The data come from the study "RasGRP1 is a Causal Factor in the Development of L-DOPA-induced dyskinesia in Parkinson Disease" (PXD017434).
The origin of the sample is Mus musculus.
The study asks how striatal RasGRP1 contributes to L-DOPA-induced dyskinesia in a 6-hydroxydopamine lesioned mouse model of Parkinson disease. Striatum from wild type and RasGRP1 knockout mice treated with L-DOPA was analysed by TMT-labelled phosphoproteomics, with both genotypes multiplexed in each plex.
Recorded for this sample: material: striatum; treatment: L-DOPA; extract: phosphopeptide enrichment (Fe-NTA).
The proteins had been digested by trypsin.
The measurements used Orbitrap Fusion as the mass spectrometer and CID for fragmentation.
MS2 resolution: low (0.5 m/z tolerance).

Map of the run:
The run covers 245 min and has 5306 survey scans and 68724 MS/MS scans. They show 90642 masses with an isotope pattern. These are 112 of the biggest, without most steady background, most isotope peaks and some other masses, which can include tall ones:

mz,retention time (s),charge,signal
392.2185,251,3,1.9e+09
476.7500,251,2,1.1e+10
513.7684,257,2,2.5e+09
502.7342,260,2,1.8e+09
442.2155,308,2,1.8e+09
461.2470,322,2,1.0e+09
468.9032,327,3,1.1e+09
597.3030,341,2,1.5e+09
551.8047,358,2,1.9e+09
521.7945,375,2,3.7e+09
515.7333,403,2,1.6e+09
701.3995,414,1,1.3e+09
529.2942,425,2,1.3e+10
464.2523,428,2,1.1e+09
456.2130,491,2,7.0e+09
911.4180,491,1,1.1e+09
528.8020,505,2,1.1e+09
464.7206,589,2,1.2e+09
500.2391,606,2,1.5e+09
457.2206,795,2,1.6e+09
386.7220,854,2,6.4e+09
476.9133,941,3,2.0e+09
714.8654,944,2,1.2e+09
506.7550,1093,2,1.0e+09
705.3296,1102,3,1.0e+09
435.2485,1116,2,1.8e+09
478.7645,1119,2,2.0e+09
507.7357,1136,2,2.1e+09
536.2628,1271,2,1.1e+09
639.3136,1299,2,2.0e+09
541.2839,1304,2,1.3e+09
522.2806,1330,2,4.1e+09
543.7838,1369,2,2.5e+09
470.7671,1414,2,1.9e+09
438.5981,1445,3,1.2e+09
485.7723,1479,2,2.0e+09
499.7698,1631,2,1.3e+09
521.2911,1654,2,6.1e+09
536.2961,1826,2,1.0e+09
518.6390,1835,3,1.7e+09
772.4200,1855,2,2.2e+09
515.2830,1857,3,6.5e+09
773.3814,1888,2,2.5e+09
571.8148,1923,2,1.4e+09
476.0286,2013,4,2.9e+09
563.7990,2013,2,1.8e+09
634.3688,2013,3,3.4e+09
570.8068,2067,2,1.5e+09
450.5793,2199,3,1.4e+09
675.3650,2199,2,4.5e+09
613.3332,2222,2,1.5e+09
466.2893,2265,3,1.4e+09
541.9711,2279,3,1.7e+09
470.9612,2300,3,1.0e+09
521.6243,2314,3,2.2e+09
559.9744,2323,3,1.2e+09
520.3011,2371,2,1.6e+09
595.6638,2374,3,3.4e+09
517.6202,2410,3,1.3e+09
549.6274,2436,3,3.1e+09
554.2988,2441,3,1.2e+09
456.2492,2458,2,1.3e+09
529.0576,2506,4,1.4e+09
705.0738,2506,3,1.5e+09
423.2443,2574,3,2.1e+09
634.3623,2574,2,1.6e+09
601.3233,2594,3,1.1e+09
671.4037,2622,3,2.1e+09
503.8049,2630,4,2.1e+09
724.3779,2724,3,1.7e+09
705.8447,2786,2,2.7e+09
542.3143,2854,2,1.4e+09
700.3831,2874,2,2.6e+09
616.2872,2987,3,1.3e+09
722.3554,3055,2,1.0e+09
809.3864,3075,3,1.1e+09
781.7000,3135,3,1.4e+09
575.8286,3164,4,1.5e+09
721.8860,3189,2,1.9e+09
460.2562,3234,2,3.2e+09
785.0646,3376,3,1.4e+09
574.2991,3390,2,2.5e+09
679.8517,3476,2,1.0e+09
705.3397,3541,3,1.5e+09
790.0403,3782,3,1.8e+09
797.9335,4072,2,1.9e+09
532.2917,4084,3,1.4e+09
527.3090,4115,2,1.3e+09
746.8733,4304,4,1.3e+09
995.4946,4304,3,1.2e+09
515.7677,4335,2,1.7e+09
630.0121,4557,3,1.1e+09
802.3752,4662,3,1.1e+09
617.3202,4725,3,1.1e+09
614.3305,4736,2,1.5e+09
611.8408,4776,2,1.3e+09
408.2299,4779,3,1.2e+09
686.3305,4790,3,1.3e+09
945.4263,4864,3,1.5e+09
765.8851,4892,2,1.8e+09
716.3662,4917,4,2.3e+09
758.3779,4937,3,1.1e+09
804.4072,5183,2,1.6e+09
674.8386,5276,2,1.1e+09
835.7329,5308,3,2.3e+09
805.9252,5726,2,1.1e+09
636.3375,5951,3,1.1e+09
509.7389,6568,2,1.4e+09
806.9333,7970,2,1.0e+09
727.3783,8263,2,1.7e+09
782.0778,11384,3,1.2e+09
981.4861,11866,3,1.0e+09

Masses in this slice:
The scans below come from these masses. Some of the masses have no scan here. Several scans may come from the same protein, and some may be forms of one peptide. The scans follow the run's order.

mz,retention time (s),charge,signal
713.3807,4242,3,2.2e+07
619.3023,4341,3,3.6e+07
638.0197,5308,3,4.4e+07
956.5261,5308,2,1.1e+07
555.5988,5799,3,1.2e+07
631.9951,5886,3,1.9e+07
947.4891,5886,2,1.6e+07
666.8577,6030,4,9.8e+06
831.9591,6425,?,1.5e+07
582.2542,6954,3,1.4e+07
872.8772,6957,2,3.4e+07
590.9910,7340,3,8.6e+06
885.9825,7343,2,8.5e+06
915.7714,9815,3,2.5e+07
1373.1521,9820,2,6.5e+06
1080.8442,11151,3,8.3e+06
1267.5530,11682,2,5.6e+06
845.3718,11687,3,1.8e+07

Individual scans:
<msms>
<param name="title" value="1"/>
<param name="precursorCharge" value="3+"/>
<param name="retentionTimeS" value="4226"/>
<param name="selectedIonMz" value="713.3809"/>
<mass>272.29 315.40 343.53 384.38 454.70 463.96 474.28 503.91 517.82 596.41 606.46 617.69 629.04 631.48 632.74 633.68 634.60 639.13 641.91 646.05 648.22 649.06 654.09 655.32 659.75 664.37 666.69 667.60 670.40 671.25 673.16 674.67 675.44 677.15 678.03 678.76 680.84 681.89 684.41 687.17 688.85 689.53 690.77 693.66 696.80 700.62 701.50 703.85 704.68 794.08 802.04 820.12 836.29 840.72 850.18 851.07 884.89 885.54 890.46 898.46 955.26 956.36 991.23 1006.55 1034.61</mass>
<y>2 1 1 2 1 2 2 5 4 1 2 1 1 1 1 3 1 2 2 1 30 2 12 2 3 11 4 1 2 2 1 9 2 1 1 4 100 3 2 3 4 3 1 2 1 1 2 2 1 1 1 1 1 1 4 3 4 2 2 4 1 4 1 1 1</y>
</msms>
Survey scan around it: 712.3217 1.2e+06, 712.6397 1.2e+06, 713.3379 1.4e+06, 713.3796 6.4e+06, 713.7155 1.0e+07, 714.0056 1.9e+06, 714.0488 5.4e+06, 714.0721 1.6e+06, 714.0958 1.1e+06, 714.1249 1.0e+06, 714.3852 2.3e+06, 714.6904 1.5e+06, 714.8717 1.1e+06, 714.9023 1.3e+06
Ions assigned: y2 +PR = 272.29 | y13²⁺ = 898.46 | b8-H3PO4²⁺ = 517.82 | b12-H3PO4²⁺ = 884.89 | parent-H3PO4³⁺ = 680.84
Candidates, best first:
- (tmt)-LPGNRPTS(ph)PK(tmt)IS(ph)PR, 0.70
- (tmt)-LPGNRPT(ph)SPK(tmt)IS(ph)PR, 0.20

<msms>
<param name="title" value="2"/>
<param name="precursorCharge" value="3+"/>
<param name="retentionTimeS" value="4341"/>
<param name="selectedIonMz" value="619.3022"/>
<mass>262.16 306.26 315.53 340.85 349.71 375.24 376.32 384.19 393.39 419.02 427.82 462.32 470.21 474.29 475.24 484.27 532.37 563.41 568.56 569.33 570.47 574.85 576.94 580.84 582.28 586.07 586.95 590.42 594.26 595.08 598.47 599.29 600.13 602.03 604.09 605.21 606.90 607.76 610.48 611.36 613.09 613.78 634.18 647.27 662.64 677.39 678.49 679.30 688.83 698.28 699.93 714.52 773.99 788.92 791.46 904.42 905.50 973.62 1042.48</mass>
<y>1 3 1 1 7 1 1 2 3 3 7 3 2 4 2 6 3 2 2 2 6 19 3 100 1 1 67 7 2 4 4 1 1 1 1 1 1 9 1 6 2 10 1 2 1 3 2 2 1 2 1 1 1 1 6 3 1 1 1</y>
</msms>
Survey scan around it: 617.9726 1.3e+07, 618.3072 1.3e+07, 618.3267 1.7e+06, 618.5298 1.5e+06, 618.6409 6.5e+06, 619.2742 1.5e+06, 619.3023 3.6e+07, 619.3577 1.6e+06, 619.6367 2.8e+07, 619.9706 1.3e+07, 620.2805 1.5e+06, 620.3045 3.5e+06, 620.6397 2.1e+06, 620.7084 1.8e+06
Ions assigned: y4 = 462.32 | y5 +T = 563.41 | y6 +N = 677.39 | y7 +N = 791.46 | y8 +L = 904.42 | b2 +(tmt)-LM = 474.29 | b3 +H = 611.36 | b3²⁺ = 306.26 | b4²⁺ +S = 349.71 | b8²⁺ = 590.42 | b5-H3PO4²⁺ = 384.19 | b6-H3PO4²⁺ = 427.82 | b7-H3PO4²⁺ = 484.27 | b9-H3PO4²⁺ = 598.47 | parent-H3PO4³⁺ = 586.95 | y6 13C = 678.49 | y8 13C = 905.50
Candidates, best first:
- (tmt)-LMHSS(ph)SLNNTSISR, 0.50
- (tmt)-LMHSSS(ph)LNNTSISR, 0.35
- (tmt)-LMHS(ph)SSLNNTSISR, 0.10

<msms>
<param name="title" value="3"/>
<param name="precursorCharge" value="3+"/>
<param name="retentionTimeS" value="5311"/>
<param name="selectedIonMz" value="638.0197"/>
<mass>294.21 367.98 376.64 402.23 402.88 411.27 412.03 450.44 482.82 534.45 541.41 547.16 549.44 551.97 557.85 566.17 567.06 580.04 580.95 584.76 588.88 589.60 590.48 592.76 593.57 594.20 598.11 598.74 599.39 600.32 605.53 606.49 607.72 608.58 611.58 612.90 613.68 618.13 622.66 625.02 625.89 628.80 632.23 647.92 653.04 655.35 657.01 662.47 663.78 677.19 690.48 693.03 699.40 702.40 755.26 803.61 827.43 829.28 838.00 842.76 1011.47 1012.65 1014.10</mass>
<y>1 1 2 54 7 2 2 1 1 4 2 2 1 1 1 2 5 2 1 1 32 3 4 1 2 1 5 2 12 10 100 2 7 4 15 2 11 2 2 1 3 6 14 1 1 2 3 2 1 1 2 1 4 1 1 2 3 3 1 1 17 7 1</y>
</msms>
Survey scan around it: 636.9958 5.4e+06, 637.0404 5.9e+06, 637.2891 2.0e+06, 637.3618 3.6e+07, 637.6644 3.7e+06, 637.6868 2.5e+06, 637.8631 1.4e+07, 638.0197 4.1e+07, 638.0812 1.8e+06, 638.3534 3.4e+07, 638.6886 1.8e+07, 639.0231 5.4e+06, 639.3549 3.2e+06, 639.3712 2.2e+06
Ions assigned: y6 = 699.40 | y7 +Q = 827.43 | y9 +PS = 1011.47 | y10²⁺ +S(ph) = 589.60 | b3-H3PO4 = 803.61 | b3-H3PO4²⁺ = 402.23 | parent-H3PO4³⁺ = 605.53 | parent-H2O³⁺ = 632.23 | y9 13C = 1012.65
Candidates, best first:
- (tmt)-K(tmt)FS(ph)PSQVPVQTR, 0.98

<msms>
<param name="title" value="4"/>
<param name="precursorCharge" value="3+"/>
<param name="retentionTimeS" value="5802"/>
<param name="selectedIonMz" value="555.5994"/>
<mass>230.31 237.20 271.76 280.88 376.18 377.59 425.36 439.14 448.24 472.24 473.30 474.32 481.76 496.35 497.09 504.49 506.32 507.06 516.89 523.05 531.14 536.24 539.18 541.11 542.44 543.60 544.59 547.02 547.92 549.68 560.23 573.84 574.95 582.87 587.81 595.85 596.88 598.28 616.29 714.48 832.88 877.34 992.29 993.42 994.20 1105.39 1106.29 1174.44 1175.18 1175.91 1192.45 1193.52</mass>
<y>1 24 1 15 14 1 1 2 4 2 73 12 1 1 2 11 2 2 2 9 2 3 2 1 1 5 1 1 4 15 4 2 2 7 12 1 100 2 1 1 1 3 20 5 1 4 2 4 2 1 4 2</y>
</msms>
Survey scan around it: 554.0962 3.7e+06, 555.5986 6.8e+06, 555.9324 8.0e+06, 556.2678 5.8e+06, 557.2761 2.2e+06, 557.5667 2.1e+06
Ions assigned: y1 +K(tmt) = 376.18 | y2 +P = 473.30 | y2²⁺ = 237.20 | y3 +S = 560.23 | y3²⁺ = 280.88 | b5 = 877.34 | b6 +D = 992.29 | b7 +L = 1105.39 | b8 +S = 1192.45 | b8²⁺ = 596.88 | b7-H3PO4²⁺ = 504.49 | b8-H2O = 1174.44 | b8-H3PO4²⁺ = 547.92 | b8-H2O²⁺ = 587.81 | parent-H3PO4³⁺ = 523.05 | parent-H2O³⁺ = 549.68 | y2 13C = 474.32 | b6 13C = 993.42 | b7 13C = 1106.29 | b8 13C = 1193.52
Candidates, best first:
- (tmt)-SDS(ph)DYDLSPK(tmt), 0.35
- (tmt)-SDSDY(ph)DLSPK(tmt), 0.30
- (tmt)-S(ph)DSDYDLSPK(tmt), 0.30

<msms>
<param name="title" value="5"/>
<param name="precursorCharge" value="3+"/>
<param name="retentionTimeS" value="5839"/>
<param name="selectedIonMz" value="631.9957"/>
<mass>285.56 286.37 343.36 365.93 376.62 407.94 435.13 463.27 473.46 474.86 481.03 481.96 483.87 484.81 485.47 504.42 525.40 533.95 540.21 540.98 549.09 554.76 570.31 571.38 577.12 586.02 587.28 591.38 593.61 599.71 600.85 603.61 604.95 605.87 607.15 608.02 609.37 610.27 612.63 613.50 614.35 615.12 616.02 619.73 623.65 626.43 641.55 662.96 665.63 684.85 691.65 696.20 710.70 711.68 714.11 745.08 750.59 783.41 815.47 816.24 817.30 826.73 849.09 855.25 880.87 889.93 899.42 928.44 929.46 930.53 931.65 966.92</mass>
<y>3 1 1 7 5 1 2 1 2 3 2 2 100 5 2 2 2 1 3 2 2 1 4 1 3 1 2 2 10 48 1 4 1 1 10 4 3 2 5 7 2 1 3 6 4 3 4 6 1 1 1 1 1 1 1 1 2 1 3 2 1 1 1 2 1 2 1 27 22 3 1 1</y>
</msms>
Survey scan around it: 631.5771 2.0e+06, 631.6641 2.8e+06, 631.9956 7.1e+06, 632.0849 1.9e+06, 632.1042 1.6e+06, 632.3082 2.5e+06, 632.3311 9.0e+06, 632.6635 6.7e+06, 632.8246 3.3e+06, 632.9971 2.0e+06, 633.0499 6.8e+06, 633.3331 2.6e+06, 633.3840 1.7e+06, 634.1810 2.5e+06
Ions assigned: y6²⁺ = 483.87 | b5 = 815.47 | b6 +I = 928.44 | y10-H3PO4²⁺ = 662.96 | b3-NH3 = 570.31 | parent-H3PO4³⁺ = 599.71 | b3-NH3 13C = 571.38
Candidates, best first:
- (tmt)-QNDVEIPS(ph)PTQK(tmt), 0.85
- (tmt)-QNDVEIPSPT(ph)QK(tmt), 0.10

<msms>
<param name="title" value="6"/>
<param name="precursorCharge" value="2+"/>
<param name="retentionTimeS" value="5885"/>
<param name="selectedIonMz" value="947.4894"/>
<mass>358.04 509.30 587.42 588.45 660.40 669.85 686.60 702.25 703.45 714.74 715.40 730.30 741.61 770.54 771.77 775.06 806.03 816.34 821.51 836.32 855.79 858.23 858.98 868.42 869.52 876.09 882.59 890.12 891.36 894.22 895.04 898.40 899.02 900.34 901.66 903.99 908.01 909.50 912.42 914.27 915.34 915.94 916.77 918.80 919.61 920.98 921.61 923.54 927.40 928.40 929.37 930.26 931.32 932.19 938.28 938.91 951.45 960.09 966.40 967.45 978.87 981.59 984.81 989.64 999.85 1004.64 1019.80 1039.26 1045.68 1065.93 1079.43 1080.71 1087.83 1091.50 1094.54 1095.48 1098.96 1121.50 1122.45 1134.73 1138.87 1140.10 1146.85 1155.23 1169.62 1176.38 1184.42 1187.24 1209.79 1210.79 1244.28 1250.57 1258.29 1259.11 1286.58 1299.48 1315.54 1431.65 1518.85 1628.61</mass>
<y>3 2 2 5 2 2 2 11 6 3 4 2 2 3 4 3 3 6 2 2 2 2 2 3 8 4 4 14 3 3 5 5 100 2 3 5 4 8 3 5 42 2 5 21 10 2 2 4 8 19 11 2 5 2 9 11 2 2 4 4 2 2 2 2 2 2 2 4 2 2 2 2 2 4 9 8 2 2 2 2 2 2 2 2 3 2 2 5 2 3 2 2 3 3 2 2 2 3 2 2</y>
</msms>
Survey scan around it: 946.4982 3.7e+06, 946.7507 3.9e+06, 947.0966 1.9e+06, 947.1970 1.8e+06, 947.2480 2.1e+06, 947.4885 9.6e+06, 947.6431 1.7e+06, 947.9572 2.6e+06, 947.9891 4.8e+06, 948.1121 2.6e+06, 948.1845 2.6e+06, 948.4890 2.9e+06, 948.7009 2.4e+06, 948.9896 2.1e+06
Ions assigned: y4 = 702.25 | y5 +S(ph) = 869.52 | y6 +P = 966.40 | b6 = 928.40 | y6-H3PO4 = 868.42 | y7-H3PO4 = 981.59 | y9-H3PO4 = 1209.79 | b8-H3PO4 = 1094.54 | parent-H2O²⁺ = 938.28 | b6 13C = 929.37 | b8-H3PO4 13C = 1095.48
Candidates, best first:
- (tmt)-QNDVEIPS(ph)PTQK(tmt), 0.95

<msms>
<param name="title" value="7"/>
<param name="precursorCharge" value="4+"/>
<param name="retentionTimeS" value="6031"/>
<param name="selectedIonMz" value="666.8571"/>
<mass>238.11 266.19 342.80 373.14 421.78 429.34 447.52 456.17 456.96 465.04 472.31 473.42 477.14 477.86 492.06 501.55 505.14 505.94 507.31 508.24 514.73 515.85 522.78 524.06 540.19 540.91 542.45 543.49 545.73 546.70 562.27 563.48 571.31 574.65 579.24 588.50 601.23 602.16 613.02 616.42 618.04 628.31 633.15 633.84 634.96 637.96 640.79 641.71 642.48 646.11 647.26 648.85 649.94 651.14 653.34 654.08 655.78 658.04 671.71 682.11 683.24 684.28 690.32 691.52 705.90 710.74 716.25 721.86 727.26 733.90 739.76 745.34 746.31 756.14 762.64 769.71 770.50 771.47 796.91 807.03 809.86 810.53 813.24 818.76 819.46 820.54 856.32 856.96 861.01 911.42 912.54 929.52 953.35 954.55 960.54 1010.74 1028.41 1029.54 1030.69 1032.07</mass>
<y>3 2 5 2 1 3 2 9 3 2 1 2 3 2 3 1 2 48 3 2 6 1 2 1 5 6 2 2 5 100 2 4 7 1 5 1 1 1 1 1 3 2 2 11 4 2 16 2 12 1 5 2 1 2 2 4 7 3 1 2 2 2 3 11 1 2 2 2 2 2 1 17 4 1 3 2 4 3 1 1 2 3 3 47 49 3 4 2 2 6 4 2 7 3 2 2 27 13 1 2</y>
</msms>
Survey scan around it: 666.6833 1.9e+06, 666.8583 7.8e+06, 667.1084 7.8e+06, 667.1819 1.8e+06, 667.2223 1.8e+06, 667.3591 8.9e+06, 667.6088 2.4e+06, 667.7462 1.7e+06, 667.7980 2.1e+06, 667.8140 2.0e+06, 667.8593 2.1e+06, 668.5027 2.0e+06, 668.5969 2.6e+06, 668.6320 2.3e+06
Ions assigned: y2 +EK(tmt) = 505.14 | y6 = 953.35 | y8²⁺ +AK(tmt) = 691.52 | y11²⁺ +PSA = 818.76 | y14³⁺ +PSV = 640.79 | b5 = 745.34 | b7 +PS = 929.52 | b8 +V = 1028.41 | y11³⁺ or y12-H3PO4³⁺ = 546.70 | b5 13C = 746.31 | y6 13C = 954.55 | b8 13C = 1029.54
Candidates, best first:
- (tmt)-SLDAEPSVPSAAK(tmt)PSS(ph)PEK(tmt), 0.80
- (tmt)-SLDAEPSVPSAAK(tmt)PS(ph)SPEK(tmt), 0.15

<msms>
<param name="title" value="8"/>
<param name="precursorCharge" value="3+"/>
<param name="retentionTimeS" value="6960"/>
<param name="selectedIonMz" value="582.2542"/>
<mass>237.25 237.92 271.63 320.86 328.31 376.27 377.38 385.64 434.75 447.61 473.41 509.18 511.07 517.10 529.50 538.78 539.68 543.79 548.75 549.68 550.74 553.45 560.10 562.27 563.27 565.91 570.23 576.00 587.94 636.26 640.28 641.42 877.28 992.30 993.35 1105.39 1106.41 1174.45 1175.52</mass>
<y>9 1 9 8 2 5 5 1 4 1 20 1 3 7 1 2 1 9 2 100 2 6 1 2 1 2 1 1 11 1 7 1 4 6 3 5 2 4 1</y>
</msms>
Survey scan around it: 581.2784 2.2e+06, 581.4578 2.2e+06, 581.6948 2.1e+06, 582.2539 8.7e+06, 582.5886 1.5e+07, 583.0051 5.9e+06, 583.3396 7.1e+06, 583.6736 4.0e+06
Ions assigned: y1 +K(tmt) = 376.27 | y2 +P = 473.41 | y2²⁺ = 237.25 | y3 +S(ph) = 640.28 | y3²⁺ = 320.86 | y5²⁺ +DL = 434.75 | b5 = 877.28 | b6 +D = 992.30 | b7 +L = 1105.39 | b7²⁺ = 553.45 | y3-H3PO4²⁺ = 271.63 | y4-H3PO4²⁺ = 328.31 | b8-H3PO4 = 1174.45 | b8-H3PO4²⁺ = 587.94 | parent-H3PO4³⁺ = 549.68 | y3 13C = 641.42 | b6 13C = 993.35 | b7 13C = 1106.41 | b8-H3PO4 13C = 1175.52
Candidates, best first:
- (tmt)-SDS(ph)DYDLS(ph)PK(tmt), 0.50
- (tmt)-S(ph)DSDYDLS(ph)PK(tmt), 0.35
- (tmt)-SDSDY(ph)DLS(ph)PK(tmt), 0.15

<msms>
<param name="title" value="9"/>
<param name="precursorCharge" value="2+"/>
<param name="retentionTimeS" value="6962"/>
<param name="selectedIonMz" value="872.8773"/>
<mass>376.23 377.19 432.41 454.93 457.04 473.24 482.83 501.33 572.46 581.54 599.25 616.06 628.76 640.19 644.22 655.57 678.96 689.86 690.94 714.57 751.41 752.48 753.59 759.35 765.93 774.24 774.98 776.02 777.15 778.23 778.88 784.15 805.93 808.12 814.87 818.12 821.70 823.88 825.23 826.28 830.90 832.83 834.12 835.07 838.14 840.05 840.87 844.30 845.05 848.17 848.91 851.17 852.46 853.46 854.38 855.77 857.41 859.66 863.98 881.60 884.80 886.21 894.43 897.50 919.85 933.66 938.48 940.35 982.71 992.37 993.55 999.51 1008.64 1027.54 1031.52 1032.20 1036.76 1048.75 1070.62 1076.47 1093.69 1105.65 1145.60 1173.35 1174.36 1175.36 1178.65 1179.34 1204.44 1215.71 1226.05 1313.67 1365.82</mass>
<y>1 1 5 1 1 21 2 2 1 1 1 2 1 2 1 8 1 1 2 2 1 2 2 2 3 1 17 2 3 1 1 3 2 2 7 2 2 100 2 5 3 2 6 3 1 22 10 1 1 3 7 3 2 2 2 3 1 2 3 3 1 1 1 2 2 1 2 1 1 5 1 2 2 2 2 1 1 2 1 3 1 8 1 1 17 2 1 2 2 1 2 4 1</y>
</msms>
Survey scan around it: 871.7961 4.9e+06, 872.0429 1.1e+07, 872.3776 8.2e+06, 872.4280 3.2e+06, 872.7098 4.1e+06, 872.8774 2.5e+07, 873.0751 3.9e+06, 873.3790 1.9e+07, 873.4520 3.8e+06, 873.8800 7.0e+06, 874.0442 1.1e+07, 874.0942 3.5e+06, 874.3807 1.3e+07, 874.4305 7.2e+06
Ions assigned: y2 +PK(tmt) = 473.24 | y4 +LS(ph) = 753.59 | y8 = 1313.67 | b2 +(tmt)-SD = 432.41 | b6 = 992.37 | b7 +L = 1105.65 | y4-H3PO4 = 655.57 | y7-H3PO4 = 1048.75 | b3-H3PO4 = 501.33 | b8-H3PO4 = 1174.36 | parent-H3PO4²⁺ = 823.88 | parent-H2O²⁺ = 863.98 | b6 13C = 993.55 | b8-H3PO4 13C = 1175.36
Candidates, best first:
- (tmt)-SDS(ph)DYDLS(ph)PK(tmt), 0.95

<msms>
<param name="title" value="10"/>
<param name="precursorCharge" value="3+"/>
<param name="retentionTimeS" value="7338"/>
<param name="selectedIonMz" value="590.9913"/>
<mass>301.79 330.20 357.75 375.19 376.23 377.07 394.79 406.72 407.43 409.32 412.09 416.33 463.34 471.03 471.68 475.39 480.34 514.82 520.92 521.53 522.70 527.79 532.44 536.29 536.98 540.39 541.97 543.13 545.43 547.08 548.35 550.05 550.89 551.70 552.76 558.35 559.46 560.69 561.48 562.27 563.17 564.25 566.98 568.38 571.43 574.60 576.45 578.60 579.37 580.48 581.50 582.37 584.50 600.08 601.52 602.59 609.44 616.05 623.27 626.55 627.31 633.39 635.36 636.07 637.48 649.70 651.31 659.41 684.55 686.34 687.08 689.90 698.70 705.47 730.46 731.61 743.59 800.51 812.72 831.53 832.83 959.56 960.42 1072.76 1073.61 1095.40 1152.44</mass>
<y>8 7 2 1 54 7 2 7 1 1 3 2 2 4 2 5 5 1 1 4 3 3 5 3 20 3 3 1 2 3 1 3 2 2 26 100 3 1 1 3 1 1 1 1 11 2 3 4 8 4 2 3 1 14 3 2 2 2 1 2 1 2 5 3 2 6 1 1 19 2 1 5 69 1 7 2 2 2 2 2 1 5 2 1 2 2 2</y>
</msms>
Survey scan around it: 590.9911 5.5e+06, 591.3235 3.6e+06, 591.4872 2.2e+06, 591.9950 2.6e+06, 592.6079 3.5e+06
Ions assigned: y1 +K(tmt) = 376.23 | y2 +V = 475.39 | y3 +G = 532.44 | y5²⁺ +IS(ph) = 406.72 | y6²⁺ +Q = 471.03 | y7²⁺ +T = 521.53 | b4 = 730.46 | b6 +TQ = 959.56 | b6²⁺ = 480.34 | b7²⁺ +I = 536.98 | b10²⁺ +S(ph)GV = 698.70 | y4-H3PO4 = 601.52 | y5-H3PO4²⁺ = 357.75 | b3-NH3 = 582.37 | b7-H2O²⁺ = 527.79 | b9-H3PO4²⁺ = 600.08 | a1 = 330.20 | a3 or b8-H3PO4²⁺ = 571.43 | parent-H3PO4³⁺ = 558.35 | y1 13C = 377.07 | b4 13C = 731.61 | b6 13C = 960.42
Candidates, best first:
- (tmt)-QQLMTQIS(ph)GVK(tmt), 0.99

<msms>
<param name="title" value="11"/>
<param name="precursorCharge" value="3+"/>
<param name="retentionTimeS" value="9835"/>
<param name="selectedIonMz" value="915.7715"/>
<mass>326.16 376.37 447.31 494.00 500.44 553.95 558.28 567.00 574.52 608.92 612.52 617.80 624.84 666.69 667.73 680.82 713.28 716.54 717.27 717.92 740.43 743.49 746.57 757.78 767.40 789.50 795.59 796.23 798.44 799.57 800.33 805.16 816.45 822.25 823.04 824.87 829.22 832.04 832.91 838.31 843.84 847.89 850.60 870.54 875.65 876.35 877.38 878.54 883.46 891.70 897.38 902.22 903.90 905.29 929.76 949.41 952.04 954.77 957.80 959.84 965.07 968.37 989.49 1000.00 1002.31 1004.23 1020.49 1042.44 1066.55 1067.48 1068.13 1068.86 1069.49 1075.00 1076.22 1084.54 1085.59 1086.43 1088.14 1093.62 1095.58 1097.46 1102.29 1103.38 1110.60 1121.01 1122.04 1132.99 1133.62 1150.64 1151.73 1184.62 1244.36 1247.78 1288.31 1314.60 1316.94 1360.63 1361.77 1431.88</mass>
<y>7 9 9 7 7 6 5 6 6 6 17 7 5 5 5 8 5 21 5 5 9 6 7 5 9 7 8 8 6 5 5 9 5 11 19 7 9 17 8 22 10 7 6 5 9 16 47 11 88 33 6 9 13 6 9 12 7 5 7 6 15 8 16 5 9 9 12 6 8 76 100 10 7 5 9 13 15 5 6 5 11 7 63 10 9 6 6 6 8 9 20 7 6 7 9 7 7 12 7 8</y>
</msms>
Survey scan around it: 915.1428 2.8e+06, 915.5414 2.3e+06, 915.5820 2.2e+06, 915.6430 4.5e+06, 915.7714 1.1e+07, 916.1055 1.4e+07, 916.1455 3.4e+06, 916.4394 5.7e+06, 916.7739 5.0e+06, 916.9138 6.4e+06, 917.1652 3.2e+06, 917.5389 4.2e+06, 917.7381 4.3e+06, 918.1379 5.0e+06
Ions assigned: y7 = 1084.54 | y9 +TE = 1314.60 | b10 = 1360.63 | b10²⁺ = 680.82 | b11 +A = 1431.88 | b11²⁺ = 716.54 | b15²⁺ = 1067.48 | y7-H2O = 1066.55 | y7-H3PO4²⁺ = 494.00 | y8-H3PO4²⁺ = 558.28 | y9-H3PO4²⁺ = 608.92 | b16-H3PO4²⁺ = 1102.29 | b17-H3PO4²⁺ = 1150.64 | parent-H3PO4³⁺ = 883.46 | b10 13C = 1361.77
Candidates, best first:
- (tmt)-DSLEETDIDIATEDK(tmt)S(ph)PIDT, 0.90

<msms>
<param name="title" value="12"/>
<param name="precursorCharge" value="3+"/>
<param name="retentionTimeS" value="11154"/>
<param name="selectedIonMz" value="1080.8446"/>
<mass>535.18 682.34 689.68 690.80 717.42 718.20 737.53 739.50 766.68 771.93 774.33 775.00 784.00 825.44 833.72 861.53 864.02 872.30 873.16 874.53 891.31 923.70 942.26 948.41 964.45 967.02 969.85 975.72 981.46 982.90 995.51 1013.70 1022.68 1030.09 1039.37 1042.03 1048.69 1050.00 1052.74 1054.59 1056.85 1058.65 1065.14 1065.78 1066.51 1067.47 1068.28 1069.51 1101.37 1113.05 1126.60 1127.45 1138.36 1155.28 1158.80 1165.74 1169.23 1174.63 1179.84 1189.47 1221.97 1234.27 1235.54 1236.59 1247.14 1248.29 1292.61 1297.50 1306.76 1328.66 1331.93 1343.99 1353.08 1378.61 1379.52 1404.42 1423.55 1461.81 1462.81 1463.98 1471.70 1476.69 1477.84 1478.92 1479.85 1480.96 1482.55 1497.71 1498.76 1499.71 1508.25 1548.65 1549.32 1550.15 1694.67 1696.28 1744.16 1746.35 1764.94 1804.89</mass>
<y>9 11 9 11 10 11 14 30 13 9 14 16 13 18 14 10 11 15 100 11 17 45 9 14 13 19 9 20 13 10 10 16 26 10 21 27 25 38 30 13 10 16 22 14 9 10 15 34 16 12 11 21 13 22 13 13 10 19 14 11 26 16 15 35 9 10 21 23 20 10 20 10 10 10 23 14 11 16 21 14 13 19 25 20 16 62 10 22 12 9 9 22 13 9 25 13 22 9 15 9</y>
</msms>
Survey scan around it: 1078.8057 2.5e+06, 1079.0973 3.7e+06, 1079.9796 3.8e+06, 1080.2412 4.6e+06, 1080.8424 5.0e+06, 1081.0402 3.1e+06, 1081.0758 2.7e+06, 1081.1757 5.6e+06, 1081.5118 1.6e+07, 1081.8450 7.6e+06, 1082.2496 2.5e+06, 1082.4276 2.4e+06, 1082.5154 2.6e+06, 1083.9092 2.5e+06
Ions assigned: y10 = 1066.51 | y13 +EAL = 1379.52 | y14 +P = 1476.69 | y21²⁺ = 1065.78 | y24²⁺ +LGS(ph) = 1234.27 | b5 = 717.42 | b13 = 1497.71 | b16 +PVA = 1764.94 | b12-H2O = 1378.61 | b20-H3PO4²⁺ = 1039.37 | b6 or y15²⁺ = 774.33 | b13 13C = 1498.76
Candidates, best first:
- (tmt)-AEAESGLGS(ph)PTSTPVAPEALSSEMSELGAR, 0.75
- (tmt)-AEAES(ph)GLGSPTSTPVAPEALSSEMSELGAR, 0.05

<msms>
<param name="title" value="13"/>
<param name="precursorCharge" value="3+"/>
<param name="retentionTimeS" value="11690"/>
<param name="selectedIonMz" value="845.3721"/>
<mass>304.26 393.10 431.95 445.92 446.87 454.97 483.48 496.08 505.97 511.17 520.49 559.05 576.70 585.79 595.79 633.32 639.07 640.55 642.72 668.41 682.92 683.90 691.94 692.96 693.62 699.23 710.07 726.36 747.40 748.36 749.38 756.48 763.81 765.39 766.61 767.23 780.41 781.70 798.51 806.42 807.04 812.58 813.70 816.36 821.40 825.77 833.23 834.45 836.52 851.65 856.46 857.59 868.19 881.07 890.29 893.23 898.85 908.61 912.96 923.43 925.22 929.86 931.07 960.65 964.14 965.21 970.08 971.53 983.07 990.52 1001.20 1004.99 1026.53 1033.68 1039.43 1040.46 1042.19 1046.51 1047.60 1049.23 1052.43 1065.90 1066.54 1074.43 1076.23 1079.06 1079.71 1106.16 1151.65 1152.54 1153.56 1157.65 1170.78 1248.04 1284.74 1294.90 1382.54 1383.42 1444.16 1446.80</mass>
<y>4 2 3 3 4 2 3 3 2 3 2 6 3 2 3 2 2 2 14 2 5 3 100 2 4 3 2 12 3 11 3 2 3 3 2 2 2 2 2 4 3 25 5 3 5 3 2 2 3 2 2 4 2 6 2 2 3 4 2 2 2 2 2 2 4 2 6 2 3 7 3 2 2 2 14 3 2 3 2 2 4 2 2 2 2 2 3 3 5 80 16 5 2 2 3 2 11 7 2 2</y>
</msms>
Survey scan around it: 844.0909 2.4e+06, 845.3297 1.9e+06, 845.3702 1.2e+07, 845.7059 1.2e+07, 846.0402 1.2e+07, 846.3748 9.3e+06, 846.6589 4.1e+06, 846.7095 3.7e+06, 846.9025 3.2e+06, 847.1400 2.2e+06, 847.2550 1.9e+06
Ions assigned: y2 +ER = 304.26 | y6 = 726.36 | y8 +PS(ph) = 990.52 | y11 +PQS(ph) = 1382.54 | y11²⁺ = 691.94 | y12²⁺ +I = 748.36 | y14²⁺ +SM = 857.59 | b5 = 908.61 | b6 +M = 1039.43 | b7 +I = 1152.54 | y11-H3PO4²⁺ = 642.72 | b10-H3PO4 = 1446.80 | b11-H2O²⁺ = 812.58 | b6 13C = 1040.46 | b7 13C = 1153.56 | y11 13C = 1383.42
Candidates, best first:
- (tmt)-NWYQSMIPQS(ph)PS(ph)PPLDER, 0.99

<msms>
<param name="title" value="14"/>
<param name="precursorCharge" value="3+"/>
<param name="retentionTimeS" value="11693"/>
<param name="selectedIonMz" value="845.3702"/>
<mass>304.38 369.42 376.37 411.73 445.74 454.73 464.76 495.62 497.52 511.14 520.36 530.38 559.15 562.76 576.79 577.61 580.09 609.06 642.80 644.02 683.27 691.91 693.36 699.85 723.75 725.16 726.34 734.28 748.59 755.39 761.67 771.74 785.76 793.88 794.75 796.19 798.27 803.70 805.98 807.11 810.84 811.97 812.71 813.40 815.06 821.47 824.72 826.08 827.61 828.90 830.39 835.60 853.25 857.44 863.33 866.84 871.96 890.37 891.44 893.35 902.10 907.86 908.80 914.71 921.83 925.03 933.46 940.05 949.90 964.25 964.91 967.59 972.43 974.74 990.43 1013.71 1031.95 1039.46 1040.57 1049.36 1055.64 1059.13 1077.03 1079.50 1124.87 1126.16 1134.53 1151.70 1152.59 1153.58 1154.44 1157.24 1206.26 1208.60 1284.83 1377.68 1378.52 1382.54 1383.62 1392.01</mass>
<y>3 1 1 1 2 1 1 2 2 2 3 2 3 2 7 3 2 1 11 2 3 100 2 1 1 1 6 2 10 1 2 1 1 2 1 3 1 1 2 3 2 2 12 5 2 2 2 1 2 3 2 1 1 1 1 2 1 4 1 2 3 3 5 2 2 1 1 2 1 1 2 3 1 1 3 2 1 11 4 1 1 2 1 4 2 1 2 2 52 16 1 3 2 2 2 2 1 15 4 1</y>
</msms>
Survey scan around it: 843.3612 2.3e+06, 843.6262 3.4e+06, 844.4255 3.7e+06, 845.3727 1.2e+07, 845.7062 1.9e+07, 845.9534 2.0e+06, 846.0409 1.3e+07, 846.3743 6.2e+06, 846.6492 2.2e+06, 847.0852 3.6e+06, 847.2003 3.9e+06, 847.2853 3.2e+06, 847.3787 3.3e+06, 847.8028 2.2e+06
The same precursor as scan 13 and at about the same time. The peaks in common include scan 13's b6, b7, y6, y8, y11, y11²⁺ and y12²⁺.
Ions assigned: y6 = 726.34 | y7 +S(ph) = 893.35 | y8 +P = 990.43 | y11 +PQS(ph) = 1382.54 | y11²⁺ = 691.91 | y12²⁺ +I = 748.59 | b6 = 1039.46 | b7 +I = 1152.59 | y11-H3PO4²⁺ = 642.80 | b5-H2O = 890.37 | b5-H2O 13C = 891.44 | b6 13C = 1040.57 | b7 13C = 1153.58 | y11 13C = 1383.62
Candidates, best first:
- (tmt)-NWYQSMIPQS(ph)PS(ph)PPLDER, 0.99

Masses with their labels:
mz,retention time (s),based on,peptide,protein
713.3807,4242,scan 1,(tmt)-LPGNRPTS(ph)PK(tmt)IS(ph)PR (site uncertain),Pde4b
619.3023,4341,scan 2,(tmt)-LMHSS(ph)SLNNTSISR (site uncertain),Pde4b
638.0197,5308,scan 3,(tmt)-K(tmt)FS(ph)PSQVPVQTR,Camsap3
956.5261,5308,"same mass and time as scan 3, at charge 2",(tmt)-K(tmt)FS(ph)PSQVPVQTR,Camsap3
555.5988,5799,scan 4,(tmt)-SDS(ph)DYDLSPK(tmt) (site uncertain),Pde4b
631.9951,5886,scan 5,(tmt)-QNDVEIPS(ph)PTQK(tmt) (site uncertain),Pde4b
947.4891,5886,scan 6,(tmt)-QNDVEIPS(ph)PTQK(tmt),Pde4b
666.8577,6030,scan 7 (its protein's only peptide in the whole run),(tmt)-SLDAEPSVPSAAK(tmt)PSS(ph)PEK(tmt) (site uncertain),Pogz (rests on one peptide)
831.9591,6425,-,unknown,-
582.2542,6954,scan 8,(tmt)-SDS(ph)DYDLS(ph)PK(tmt) (site uncertain),Pde4b
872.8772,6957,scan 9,(tmt)-SDS(ph)DYDLS(ph)PK(tmt),Pde4b
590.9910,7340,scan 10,(tmt)-QQLMTQIS(ph)GVK(tmt),Pde4b
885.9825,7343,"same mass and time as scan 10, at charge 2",(tmt)-QQLMTQIS(ph)GVK(tmt),Pde4b
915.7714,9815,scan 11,(tmt)-DSLEETDIDIATEDK(tmt)S(ph)PIDT,Pde4b
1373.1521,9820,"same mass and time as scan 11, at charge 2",(tmt)-DSLEETDIDIATEDK(tmt)S(ph)PIDT,Pde4b
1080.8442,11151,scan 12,(tmt)-AEAESGLGS(ph)PTSTPVAPEALSSEMSELGAR (uncertain),"Camsap3, if the peptide is right"
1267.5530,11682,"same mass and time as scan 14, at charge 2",(tmt)-NWYQSMIPQS(ph)PS(ph)PPLDER,Pde4b
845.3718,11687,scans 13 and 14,(tmt)-NWYQSMIPQS(ph)PS(ph)PPLDER,Pde4b

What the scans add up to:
- Scans 1, 2, 4, 5, 6, 8, 9, 10, 11, 13 and 14: 7 peptides of Phosphodiesterase (Pde4b, Q8VBU5). These scans cover residues 35-48, 123-132, 268-279, 287-297, 299-312, 635-652 and 702-721 of its 721 residues.